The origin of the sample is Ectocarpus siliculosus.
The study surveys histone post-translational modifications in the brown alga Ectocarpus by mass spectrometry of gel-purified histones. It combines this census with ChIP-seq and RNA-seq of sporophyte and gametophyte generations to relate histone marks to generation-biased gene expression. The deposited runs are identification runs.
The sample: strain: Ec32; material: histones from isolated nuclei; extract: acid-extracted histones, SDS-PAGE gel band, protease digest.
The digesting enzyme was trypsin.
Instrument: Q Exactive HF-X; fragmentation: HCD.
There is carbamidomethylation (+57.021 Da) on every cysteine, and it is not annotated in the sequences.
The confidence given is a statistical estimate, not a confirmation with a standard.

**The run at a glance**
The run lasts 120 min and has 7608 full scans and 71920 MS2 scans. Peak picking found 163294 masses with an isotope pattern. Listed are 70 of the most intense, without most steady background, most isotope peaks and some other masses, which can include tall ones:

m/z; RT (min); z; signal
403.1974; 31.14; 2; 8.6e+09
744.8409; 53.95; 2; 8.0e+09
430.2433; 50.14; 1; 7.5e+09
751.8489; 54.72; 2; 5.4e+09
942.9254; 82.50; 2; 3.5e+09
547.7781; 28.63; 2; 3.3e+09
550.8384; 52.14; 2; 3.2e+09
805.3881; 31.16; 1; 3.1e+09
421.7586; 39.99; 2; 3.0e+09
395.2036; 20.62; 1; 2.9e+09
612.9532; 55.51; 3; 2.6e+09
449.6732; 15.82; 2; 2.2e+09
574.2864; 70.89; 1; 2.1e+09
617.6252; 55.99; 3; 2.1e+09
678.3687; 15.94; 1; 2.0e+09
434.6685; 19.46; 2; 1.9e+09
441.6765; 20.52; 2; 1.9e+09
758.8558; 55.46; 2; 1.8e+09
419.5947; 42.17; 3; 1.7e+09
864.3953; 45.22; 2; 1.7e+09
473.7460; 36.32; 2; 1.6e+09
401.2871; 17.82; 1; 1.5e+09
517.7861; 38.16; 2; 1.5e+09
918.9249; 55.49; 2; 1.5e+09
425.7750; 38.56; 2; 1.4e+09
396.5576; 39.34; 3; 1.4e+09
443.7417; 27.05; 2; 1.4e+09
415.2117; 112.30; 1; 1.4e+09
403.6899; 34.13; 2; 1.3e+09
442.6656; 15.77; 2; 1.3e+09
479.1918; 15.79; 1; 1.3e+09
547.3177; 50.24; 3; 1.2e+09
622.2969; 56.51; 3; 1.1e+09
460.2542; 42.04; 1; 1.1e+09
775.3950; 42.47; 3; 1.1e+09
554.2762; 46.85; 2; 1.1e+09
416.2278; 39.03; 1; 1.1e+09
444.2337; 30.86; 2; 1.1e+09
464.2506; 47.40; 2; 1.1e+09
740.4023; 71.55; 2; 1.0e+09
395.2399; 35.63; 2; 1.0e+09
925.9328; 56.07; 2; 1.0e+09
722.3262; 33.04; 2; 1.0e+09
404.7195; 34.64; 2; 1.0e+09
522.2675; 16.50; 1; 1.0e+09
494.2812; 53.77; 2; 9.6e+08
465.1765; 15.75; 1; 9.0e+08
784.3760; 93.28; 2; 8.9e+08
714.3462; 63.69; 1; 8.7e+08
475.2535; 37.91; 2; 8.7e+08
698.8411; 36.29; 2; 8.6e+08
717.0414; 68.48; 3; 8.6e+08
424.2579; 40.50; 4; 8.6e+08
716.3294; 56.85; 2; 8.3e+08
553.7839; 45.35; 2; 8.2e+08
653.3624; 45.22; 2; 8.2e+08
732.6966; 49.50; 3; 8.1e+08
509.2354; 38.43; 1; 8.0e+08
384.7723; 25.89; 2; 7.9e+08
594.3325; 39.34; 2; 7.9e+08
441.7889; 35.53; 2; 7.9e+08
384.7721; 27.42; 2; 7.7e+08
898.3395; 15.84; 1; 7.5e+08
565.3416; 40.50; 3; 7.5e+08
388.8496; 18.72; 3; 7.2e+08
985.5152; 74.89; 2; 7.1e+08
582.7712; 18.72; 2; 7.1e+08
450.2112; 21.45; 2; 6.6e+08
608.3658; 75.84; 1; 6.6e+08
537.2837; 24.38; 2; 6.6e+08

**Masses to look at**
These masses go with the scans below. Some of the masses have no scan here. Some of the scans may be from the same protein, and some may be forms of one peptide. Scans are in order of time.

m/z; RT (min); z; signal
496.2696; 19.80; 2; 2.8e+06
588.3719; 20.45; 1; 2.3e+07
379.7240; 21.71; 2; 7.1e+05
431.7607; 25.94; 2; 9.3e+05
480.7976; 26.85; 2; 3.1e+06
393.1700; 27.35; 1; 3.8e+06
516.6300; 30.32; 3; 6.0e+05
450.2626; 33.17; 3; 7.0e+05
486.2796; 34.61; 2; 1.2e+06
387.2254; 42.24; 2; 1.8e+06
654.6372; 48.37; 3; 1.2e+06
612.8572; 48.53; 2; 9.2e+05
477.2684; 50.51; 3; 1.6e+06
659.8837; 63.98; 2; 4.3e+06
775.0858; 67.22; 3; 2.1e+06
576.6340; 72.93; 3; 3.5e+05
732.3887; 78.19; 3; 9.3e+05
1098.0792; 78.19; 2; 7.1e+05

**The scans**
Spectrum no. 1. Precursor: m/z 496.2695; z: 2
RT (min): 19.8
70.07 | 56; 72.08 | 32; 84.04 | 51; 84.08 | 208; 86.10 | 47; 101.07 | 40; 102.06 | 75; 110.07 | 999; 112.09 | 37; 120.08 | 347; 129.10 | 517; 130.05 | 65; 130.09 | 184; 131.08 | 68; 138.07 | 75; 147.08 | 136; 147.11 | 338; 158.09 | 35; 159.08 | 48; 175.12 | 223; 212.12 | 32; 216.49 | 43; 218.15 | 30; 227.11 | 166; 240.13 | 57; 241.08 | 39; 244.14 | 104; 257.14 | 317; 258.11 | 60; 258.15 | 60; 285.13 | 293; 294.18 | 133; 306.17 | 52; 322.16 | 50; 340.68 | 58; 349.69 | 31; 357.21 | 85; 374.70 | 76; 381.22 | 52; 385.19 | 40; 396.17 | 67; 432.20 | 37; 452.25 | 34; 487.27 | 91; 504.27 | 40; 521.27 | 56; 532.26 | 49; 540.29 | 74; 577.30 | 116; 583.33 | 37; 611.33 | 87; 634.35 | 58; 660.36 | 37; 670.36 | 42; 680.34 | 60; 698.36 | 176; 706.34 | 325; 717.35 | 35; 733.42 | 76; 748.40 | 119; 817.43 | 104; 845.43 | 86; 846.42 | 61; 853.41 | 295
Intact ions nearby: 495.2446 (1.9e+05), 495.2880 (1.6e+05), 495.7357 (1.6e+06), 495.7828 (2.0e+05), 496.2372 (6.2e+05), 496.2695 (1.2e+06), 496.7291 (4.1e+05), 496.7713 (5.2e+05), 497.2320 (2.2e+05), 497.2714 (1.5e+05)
Candidates:
- SRPAQASFK - 0.98
Source protein: Large ribosomal subunit protein uL23m (Esi_0150_0070, D7FL11)
Peak labels: 129.10 = y1-18, 120.08 = imm. F, 147.11 = y1, 84.08 = imm. K-17, 130.09 = y1-17, 698.36 = b7, 227.11 = b2-17, 294.18 = y2, 748.40 = y7, 817.43 = a8, 244.14 = b2, 487.27 = prec-18^2, 611.33 = b6, 845.43 = b8, 374.70 = y7^2, 540.29 = b5, 680.34 = b7-18, 340.68 = b7-18^2, 70.07 = imm. P, 381.22 = y3, 306.17 = b6^2, 84.04 = imm. Q-17, 670.36 = a7, 101.07 = imm. Q, 112.09 = imm. R-17, 583.33 = a6, 452.25 = y4, 349.69 = b7^2

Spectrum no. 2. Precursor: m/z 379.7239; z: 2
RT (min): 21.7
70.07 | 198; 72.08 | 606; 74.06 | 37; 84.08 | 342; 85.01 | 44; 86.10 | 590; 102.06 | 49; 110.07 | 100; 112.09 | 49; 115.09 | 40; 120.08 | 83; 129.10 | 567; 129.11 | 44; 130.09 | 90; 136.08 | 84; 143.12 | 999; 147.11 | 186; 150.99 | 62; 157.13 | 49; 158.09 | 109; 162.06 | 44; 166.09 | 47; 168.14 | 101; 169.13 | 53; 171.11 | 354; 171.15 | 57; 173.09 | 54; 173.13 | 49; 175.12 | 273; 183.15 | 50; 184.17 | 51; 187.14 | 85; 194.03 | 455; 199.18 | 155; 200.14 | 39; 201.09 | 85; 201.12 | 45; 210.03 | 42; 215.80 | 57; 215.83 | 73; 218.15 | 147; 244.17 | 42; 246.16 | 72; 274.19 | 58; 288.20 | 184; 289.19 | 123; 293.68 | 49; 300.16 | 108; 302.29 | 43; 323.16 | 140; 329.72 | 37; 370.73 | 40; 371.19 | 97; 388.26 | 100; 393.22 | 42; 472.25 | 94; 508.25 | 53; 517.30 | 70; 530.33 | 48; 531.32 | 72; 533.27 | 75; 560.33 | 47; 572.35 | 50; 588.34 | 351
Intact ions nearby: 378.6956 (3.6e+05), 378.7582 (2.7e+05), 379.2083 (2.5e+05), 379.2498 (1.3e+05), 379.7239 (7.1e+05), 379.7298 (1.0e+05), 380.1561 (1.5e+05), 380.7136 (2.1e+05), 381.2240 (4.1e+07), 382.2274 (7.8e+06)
Candidates:
- AVAEVAAK - 0.99
Source protein: Uncharacterized protein (Esi_0071_0036, D7G625)
Peak labels: 143.12 = a2, 72.08 = imm. V, 129.10 = y1-18, 171.11 = b2, 588.34 = y6, 84.08 = imm. K-17, 147.11 = y1, 218.15 = y2, 289.19 = y3, 300.16 = VAE internal, 388.26 = y4, 130.09 = y1-17, 517.30 = y5, 102.06 = imm. E, 201.12 = y2-17, 200.14 = y2-18

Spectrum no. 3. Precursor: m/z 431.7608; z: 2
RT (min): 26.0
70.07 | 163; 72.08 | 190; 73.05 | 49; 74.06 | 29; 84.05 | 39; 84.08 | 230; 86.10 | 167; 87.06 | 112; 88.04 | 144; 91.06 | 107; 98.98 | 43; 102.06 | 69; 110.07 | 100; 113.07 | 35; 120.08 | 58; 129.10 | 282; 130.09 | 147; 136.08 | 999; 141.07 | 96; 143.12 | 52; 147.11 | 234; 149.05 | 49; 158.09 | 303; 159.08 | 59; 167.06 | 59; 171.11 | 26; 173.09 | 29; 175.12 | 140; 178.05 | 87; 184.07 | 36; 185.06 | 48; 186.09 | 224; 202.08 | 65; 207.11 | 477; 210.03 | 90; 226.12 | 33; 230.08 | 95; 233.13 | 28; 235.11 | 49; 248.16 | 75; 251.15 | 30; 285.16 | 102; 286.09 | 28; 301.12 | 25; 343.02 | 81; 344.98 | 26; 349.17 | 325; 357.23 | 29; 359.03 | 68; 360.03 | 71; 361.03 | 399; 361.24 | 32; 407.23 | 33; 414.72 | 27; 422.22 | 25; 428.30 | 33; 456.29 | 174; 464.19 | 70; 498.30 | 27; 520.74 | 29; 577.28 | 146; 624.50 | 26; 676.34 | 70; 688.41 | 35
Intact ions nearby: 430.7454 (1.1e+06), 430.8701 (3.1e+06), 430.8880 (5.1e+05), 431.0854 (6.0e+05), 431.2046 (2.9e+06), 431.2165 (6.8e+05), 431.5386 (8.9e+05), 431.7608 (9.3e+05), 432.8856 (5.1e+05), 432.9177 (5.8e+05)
Candidates: not identified

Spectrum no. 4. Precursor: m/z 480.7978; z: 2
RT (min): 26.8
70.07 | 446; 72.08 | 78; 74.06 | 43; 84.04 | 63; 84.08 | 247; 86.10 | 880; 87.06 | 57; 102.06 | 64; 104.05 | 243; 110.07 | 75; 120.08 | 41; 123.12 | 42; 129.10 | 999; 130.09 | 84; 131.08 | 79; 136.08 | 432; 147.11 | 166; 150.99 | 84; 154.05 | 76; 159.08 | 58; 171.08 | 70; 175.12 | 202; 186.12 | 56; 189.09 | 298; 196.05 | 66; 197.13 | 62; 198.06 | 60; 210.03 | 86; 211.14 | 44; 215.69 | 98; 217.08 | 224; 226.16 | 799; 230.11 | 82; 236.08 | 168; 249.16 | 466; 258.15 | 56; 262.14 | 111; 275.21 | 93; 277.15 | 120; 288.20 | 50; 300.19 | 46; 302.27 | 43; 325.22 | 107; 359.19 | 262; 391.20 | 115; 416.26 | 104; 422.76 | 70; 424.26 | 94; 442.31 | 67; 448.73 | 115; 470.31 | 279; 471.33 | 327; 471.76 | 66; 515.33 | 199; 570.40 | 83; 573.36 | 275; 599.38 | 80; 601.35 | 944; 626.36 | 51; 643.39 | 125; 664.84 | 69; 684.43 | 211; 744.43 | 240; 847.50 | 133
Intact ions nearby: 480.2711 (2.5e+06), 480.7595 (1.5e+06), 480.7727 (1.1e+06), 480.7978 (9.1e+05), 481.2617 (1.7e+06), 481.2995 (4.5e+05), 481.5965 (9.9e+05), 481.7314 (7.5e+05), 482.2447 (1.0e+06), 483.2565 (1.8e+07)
Candidates:
- IYNVPVKK - 0.99
Source protein: Large ribosomal subunit protein uL23m (Esi_0150_0070, D7FL11)
Peak labels: 129.10 = y1-18, 86.10 = imm. L/I, 249.16 = a2, 70.07 = imm. P, 136.08 = imm. Y, 471.33 = y4, 84.08 = imm. K-17, 147.11 = y1, 847.50 = y7, 277.15 = b2, 391.20 = b3, 325.22 = PVK internal, 424.26 = y7^2, 275.21 = y2, 130.09 = y1-17, 570.40 = y5, 72.08 = imm. V, 87.06 = imm. N

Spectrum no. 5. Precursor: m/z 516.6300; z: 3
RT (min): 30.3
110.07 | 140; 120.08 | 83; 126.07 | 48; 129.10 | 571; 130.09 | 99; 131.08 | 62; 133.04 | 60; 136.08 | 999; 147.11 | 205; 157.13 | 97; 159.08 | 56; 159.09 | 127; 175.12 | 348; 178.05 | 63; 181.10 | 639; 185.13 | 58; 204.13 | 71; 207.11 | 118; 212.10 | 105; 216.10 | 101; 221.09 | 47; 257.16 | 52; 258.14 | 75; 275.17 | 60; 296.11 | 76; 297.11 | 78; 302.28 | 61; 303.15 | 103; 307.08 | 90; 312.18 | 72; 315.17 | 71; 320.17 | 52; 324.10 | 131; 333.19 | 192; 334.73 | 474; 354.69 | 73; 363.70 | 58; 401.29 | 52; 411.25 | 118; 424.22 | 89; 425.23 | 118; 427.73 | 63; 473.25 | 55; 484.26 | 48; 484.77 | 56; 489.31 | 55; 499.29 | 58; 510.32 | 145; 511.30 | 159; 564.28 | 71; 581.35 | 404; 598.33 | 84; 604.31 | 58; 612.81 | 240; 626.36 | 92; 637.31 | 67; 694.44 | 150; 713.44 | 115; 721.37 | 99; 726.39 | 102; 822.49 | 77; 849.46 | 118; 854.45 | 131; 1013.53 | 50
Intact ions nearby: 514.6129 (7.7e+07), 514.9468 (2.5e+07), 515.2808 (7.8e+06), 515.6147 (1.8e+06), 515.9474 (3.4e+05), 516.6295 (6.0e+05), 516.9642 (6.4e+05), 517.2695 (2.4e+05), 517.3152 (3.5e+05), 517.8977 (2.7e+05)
Candidates:
- GRPTVSQQIAVVHR - 0.99
Source protein: Uncharacterized protein (Esi_0071_0036, D7G625)
Peak labels: 581.35 = y5, 175.12 = y1, 511.30 = b5, 694.44 = y6, 510.32 = y4, 110.07 = imm. H, 854.45 = b8, 411.25 = y3, 726.39 = b7, 598.33 = b6, 822.49 = y7, 354.69 = b7-18^2, 312.18 = y2, 315.17 = VSQ internal, 427.73 = b8^2, 363.70 = b7^2, 484.26 = b9^2

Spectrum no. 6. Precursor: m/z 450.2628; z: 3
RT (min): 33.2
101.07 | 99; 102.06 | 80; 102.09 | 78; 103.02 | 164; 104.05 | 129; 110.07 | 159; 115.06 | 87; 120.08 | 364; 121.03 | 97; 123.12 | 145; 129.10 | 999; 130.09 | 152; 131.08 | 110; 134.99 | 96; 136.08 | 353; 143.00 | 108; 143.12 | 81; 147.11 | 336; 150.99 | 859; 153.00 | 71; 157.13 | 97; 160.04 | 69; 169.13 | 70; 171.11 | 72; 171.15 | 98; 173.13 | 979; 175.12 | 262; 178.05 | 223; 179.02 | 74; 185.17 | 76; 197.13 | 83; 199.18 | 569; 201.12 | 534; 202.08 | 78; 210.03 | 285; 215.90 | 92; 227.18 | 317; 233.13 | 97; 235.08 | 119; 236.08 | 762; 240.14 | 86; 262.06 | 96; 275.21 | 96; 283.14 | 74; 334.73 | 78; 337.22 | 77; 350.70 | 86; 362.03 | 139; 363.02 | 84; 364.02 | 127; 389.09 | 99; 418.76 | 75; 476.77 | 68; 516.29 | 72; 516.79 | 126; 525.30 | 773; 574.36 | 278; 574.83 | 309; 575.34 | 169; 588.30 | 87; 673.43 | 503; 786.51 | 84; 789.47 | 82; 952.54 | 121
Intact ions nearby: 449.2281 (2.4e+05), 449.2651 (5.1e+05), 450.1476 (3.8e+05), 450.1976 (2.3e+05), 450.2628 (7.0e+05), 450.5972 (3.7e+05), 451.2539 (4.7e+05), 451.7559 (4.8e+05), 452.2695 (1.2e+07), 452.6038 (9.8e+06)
Candidates:
- SIVPYKRPNFK - 0.99
Source protein: Large ribosomal subunit protein uL23m (Esi_0150_0070, D7FL11)
Peak labels: 129.10 = y1-18, 173.13 = a2, 525.30 = y8^2, 201.12 = b2, 120.08 = imm. F, 136.08 = imm. Y, 147.11 = y1, 574.83 = y9^2, 130.09 = y1-17, 516.79 = y8-17^2, 952.54 = y7, 789.47 = y6, 476.77 = y7^2

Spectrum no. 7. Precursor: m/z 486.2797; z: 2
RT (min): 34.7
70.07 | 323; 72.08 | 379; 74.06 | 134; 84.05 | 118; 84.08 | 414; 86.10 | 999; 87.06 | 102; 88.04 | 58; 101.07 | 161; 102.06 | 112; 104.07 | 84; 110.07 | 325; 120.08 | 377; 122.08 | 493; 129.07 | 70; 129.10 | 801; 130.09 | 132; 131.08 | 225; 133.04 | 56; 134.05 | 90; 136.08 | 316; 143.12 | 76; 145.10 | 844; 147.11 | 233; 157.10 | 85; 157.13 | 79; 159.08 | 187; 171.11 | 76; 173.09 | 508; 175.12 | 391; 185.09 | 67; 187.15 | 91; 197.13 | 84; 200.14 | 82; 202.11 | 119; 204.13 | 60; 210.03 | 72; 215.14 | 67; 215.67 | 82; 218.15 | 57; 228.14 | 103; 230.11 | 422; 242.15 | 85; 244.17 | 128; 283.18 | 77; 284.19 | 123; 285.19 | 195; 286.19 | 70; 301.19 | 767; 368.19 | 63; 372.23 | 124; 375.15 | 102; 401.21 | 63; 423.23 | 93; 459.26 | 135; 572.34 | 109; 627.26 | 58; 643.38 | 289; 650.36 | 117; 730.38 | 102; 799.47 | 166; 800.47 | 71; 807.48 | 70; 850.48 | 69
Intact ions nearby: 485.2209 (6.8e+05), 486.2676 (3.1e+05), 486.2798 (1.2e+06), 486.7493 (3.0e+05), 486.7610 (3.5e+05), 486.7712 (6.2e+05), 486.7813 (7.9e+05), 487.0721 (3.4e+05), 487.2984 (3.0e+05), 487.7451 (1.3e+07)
Candidates:
- TAGVALSAPGK - 0.99
Source protein: Uncharacterized protein (Esi_0071_0036, D7G625)
Peak labels: 86.10 = imm. L/I, 145.10 = a2, 129.10 = y1-18, 301.19 = y3, 173.09 = b2, 230.11 = b3, 84.08 = imm. K-17, 72.08 = imm. V, 70.07 = imm. P, 643.38 = y7, 147.11 = y1, 131.08 = SA-28 internal, 159.08 = SA internal, 799.47 = y9, 101.07 = AG-28 internal, 459.26 = y5, 74.06 = a1, 130.09 = y1-17, 372.23 = y4, 572.34 = y6, 228.14 = AGV internal, 157.10 = GV internal, 283.18 = y3-18, 143.12 = VA-28 internal, 171.11 = VA internal, 129.07 = AG internal, 204.13 = y2

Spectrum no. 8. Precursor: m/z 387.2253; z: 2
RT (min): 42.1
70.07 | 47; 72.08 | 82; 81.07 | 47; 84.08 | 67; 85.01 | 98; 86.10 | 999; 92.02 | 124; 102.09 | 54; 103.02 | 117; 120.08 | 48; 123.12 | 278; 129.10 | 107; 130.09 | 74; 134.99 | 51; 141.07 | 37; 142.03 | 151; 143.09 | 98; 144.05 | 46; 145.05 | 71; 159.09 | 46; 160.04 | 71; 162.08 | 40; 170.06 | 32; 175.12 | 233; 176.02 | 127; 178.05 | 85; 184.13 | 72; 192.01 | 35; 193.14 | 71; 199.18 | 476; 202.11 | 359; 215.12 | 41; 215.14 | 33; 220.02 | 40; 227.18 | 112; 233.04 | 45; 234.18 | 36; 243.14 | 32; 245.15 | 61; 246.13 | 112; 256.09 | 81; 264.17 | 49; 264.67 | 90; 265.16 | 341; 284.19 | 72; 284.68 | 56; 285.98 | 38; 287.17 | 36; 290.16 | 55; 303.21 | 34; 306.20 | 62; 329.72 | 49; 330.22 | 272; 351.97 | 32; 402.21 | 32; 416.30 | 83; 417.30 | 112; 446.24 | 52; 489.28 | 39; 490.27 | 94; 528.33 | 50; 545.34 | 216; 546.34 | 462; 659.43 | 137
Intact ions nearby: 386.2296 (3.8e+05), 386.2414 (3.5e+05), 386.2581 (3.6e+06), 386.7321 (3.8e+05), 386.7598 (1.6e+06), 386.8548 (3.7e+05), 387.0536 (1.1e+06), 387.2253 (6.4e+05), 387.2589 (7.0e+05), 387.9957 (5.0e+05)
Candidates: unidentified

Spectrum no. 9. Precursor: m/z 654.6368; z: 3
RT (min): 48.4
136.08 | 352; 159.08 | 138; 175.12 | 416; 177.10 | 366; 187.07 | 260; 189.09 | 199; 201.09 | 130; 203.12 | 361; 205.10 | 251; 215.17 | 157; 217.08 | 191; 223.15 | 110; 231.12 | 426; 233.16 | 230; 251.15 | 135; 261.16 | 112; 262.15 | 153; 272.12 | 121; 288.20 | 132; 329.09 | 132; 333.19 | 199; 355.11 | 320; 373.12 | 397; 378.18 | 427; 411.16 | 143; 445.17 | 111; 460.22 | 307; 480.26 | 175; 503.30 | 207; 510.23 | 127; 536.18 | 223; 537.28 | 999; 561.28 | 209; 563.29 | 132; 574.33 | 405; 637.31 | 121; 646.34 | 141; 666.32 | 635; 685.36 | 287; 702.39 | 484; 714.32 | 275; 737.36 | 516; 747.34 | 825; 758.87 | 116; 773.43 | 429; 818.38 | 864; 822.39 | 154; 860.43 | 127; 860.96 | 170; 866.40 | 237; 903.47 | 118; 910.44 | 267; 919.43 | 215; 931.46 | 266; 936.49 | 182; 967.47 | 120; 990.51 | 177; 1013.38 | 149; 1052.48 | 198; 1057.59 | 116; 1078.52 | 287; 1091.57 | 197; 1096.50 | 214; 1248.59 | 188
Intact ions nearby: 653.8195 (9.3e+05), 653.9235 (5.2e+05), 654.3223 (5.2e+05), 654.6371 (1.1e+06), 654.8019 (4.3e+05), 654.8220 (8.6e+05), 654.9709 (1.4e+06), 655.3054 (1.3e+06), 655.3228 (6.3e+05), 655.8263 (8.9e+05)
Candidates:
- GFVGSHEPVGEEAEGFASR - 0.99
Source protein: Uncharacterized protein (Esi_0071_0036, D7G625)
Peak labels: 537.28 = y5, 666.32 = y6, 737.36 = y7, 175.12 = y1, 177.10 = a2, 714.32 = b7, 910.44 = b9, 205.10 = b2, 866.40 = y8, 1096.50 = b11, 333.19 = y3, 1052.48 = y10, 1248.59 = y12, 480.26 = y4, 262.15 = y2, 411.16 = GSHE internal, 967.47 = b10
Another precursor seems to contribute: MVFIAGEGGGAGSR (2+), giving 231.12 = b2, 378.18 = b3, 561.28 = y7, 747.34 = y9, 818.38 = y10, 919.43 = b10, 931.46 = y11, 1078.52 = y12

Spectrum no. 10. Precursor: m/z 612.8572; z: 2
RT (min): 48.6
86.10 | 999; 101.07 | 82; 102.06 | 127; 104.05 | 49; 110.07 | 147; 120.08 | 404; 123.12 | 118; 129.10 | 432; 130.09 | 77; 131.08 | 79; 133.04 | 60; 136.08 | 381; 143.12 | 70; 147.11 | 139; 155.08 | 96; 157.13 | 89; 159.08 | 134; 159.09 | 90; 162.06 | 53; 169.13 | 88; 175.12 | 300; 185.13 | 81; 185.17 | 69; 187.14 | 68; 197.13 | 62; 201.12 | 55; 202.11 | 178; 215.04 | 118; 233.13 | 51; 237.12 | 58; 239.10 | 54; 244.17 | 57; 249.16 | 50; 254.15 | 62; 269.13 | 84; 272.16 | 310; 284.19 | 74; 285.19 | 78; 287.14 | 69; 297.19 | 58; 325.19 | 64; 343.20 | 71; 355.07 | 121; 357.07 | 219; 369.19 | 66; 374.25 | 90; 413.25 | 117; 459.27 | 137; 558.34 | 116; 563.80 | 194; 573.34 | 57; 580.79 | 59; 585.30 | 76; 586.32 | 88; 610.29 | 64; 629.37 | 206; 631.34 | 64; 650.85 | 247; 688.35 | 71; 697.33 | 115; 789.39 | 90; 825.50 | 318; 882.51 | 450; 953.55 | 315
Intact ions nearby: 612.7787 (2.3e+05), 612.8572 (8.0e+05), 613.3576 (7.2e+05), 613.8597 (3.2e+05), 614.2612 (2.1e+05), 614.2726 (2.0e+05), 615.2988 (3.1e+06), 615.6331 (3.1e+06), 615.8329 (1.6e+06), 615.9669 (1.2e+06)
Candidates:
- SAIAGPVAVGGVAR - 0.99
Source protein: Uncharacterized protein (Esi_0071_0036, D7G625)
Peak labels: 86.10 = imm. L/I, 882.51 = y10, 825.50 = y9, 953.55 = y11, 272.16 = b3, 175.12 = y1, 629.37 = y7, 459.27 = y5, 159.08 = b2, 413.25 = y9^2, 558.34 = y6, 155.08 = GP internal, 157.13 = AI-28 internal, 169.13 = PV-28 internal, 185.13 = AI internal, 131.08 = a2, 343.20 = b4, 325.19 = b4-18, 197.13 = PV internal, 254.15 = b3-18, 244.17 = a3

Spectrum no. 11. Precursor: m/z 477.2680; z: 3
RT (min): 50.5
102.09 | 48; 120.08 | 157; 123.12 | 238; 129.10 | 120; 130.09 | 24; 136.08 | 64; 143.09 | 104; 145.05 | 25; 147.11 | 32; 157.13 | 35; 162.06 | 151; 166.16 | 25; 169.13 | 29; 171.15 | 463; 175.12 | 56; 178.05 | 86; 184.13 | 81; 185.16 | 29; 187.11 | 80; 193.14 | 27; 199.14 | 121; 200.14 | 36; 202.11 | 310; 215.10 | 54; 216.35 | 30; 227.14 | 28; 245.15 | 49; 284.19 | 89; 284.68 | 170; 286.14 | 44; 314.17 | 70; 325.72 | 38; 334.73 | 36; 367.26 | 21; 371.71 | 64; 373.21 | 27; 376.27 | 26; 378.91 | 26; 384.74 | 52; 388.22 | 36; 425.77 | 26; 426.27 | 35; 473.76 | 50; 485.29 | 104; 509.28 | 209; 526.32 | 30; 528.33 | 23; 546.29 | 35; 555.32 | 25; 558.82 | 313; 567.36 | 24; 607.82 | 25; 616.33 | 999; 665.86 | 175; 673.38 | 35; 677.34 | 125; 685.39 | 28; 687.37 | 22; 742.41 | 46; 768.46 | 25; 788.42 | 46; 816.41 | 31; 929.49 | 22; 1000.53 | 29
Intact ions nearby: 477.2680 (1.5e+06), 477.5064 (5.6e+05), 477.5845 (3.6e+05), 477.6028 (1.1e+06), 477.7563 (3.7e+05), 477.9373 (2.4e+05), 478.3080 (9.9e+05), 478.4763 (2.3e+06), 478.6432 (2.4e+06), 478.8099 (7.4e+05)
Candidates:
- VVDVALRPFSGGGR - 0.99
Source protein: Uncharacterized protein (Esi_0071_0036, D7G625)
Peak labels: 616.33 = y12^2, 171.15 = a2, 558.82 = y11^2, 509.28 = y10^2, 665.86 = y13^2, 120.08 = imm. F, 677.34 = y7, 199.14 = b2, 187.11 = VD-28 internal, 314.17 = b3, 175.12 = y1, 215.10 = VD internal, 473.76 = y9^2, 286.14 = DVA internal, 816.41 = y8-17, 1000.53 = y10-17, 607.82 = y12-17^2, 929.49 = y9-17

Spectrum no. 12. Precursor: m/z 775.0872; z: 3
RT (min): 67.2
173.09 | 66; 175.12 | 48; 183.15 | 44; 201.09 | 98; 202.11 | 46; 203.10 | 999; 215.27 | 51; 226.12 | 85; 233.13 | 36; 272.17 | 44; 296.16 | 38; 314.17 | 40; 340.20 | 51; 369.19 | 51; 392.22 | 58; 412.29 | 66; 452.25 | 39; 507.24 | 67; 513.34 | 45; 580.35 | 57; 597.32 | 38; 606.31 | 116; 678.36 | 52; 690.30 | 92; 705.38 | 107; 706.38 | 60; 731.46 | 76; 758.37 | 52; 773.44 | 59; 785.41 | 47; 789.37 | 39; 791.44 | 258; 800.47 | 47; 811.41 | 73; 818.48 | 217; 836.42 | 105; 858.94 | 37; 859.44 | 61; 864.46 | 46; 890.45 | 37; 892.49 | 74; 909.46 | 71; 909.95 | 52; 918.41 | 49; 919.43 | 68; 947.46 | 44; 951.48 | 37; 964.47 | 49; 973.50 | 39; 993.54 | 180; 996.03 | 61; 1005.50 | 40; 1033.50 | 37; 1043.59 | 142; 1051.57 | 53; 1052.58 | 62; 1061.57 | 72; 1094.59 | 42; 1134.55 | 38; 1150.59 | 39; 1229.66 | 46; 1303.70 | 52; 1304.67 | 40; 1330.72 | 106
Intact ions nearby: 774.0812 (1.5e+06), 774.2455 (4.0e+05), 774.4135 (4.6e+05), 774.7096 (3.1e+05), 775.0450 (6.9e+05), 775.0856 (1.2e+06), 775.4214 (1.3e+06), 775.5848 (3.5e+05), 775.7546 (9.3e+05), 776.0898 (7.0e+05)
Candidates:
- KAIVTFASPQWTPNKGPPSLPS - 0.90
Source protein: Large ribosomal subunit protein uL23m (Esi_0150_0070, D7FL11)
Peak labels: 203.10 = y2, 818.48 = b8, 993.54 = y10, 1043.59 = b10, 705.38 = b13-18^2, 1330.72 = b12, 226.12 = PQ internal, 731.46 = b7, 412.29 = b4, 1052.58 = b20-17^2, 996.03 = b19-17^2, 340.20 = PNK internal, 800.47 = b8-18, 1229.66 = b11, 513.34 = b5, 947.46 = y18-18^2, 1094.59 = y11, 597.32 = y6
Another precursor seems to contribute: EALMTTVHAMTATQMVVDGTSK (3+), giving 201.09 = b2, 314.17 = b3, 392.22 = y4, 507.24 = y5, 606.31 = y6, 836.42 = y8, 964.47 = y9

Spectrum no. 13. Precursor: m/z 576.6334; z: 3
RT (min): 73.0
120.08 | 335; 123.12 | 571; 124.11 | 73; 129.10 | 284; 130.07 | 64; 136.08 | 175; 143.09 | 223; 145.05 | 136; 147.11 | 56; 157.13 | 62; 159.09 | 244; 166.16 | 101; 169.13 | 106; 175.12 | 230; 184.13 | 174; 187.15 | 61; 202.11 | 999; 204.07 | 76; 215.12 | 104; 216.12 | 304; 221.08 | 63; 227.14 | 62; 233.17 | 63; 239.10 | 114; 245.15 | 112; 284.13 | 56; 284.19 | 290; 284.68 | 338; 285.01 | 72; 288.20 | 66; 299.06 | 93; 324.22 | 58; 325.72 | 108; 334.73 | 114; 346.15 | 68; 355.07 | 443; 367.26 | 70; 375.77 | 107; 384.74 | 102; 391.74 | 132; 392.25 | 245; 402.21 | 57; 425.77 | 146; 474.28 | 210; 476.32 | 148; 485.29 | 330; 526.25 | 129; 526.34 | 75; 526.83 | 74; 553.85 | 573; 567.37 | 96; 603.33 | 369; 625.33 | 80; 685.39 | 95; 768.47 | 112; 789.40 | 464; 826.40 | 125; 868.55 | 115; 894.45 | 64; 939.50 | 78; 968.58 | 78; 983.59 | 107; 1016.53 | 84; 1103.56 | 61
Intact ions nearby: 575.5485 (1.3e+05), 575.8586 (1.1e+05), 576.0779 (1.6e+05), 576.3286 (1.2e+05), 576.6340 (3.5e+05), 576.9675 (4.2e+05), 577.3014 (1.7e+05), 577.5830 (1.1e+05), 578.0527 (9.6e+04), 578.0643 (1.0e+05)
Candidates:
- GGKGPEVSGGLWEWLR - 0.99
Source protein: Uncharacterized protein (Esi_0071_0036, D7G625)
Peak labels: 789.40 = y5, 603.33 = y4, 159.09 = imm. W, 175.12 = y1, 474.28 = y3, 826.40 = b10, 1016.53 = y8, 625.33 = b7, 939.50 = b11, 288.20 = y2, 1103.56 = y9

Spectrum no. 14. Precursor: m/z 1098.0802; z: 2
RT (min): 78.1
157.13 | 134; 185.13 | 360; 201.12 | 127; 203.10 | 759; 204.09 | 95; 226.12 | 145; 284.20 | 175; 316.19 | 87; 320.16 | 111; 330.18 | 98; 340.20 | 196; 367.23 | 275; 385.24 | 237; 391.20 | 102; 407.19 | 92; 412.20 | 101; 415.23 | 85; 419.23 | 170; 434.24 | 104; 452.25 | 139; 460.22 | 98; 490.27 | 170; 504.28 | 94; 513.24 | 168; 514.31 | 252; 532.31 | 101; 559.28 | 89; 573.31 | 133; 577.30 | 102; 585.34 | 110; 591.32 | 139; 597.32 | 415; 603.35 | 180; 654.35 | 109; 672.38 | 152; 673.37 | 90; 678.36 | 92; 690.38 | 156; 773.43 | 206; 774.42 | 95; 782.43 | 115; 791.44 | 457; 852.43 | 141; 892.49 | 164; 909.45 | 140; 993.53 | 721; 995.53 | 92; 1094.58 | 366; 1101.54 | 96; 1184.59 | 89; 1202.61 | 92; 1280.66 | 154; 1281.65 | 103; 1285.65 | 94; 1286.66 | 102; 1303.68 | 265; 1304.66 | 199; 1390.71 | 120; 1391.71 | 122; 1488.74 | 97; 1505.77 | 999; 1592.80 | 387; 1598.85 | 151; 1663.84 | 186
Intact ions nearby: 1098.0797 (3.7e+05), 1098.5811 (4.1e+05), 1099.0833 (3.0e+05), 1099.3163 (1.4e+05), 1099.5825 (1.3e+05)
Relative to scan 12, this peptide measures about 128.09 Da lighter. The peaks in common include scan 12's y2, y6, y10 and y11. Moved by the same mass: that scan's b4 to 284.20 (b3 here), b5 to 385.24 (b4 here), b7 to 603.35 (b6 here), b8 to 690.38 (b7 here), b12 to 1202.61 (b11 here).
Candidates:
- AIVTFASPQWTPNKGPPSLPS - 0.99
Source protein: Large ribosomal subunit protein uL23m (Esi_0150_0070, D7FL11)
Peak labels: 1505.77 = y14, 203.10 = y2, 993.53 = y10, 597.32 = y6, 1592.80 = y15, 1094.58 = y11, 185.13 = b2, 367.23 = b4-18, 514.31 = b5-18, 385.24 = b4, 340.20 = PNK internal, 1663.84 = y16, 603.35 = b6, 284.20 = b3, 419.23 = VTFA internal, 513.24 = PQWT internal, 690.38 = b7, 1280.66 = y12, 672.38 = b7-18, 226.12 = PQ internal, 157.13 = a2, 201.12 = VT internal, 1391.71 = y13-18 iso1, 1390.71 = y13-18, 782.43 = y8, 320.16 = TFA internal, 585.34 = b6-18, 654.35 = y7, 532.31 = b5, 412.20 = PQW internal, 1488.74 = y14-17, 407.19 = TFAS internal, 1202.61 = b11, 316.19 = y3

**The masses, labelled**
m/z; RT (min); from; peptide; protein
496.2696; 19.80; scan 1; SRPAQASFK; Large ribosomal subunit protein uL23m (D7FL11)
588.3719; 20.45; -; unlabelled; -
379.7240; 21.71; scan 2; AVAEVAAK; Uncharacterized protein (D7G625)
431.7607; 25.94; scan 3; unlabelled; -
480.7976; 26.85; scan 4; IYNVPVKK; Large ribosomal subunit protein uL23m (D7FL11)
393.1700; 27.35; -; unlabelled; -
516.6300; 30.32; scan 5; GRPTVSQQIAVVHR; Uncharacterized protein (D7G625)
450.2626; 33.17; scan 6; SIVPYKRPNFK; Large ribosomal subunit protein uL23m (D7FL11)
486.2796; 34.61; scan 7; TAGVALSAPGK; Uncharacterized protein (D7G625)
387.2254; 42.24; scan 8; unlabelled; -
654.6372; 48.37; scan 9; GFVGSHEPVGEEAEGFASR; Uncharacterized protein (D7G625)
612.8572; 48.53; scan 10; SAIAGPVAVGGVAR; Uncharacterized protein (D7G625)
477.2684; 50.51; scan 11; VVDVALRPFSGGGR; Uncharacterized protein (D7G625)
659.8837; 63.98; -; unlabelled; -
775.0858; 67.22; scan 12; KAIVTFASPQWTPNKGPPSLPS; Large ribosomal subunit protein uL23m (D7FL11)
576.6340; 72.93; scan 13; GGKGPEVSGGLWEWLR; Uncharacterized protein (D7G625)
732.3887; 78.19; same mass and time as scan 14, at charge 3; AIVTFASPQWTPNKGPPSLPS; Large ribosomal subunit protein uL23m (D7FL11)
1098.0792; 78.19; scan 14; AIVTFASPQWTPNKGPPSLPS; Large ribosomal subunit protein uL23m (D7FL11)

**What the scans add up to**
- Scans 1, 4, 6, 12 and 14: 5 peptides of Large ribosomal subunit protein uL23m (Esi_0150_0070, D7FL11). These scans cover residues 21-29, 46-53 and 71-103 of its 103 residues.
- Scans 2, 5, 7, 9, 10, 11 and 13: 7 peptides of Uncharacterized protein (Esi_0071_0036, D7G625). These scans cover residues 753-768, 1449-1456, 1504-1514, 1607-1620, 1793-1806, 2056-2074 and 2122-2135 of its 2152 residues.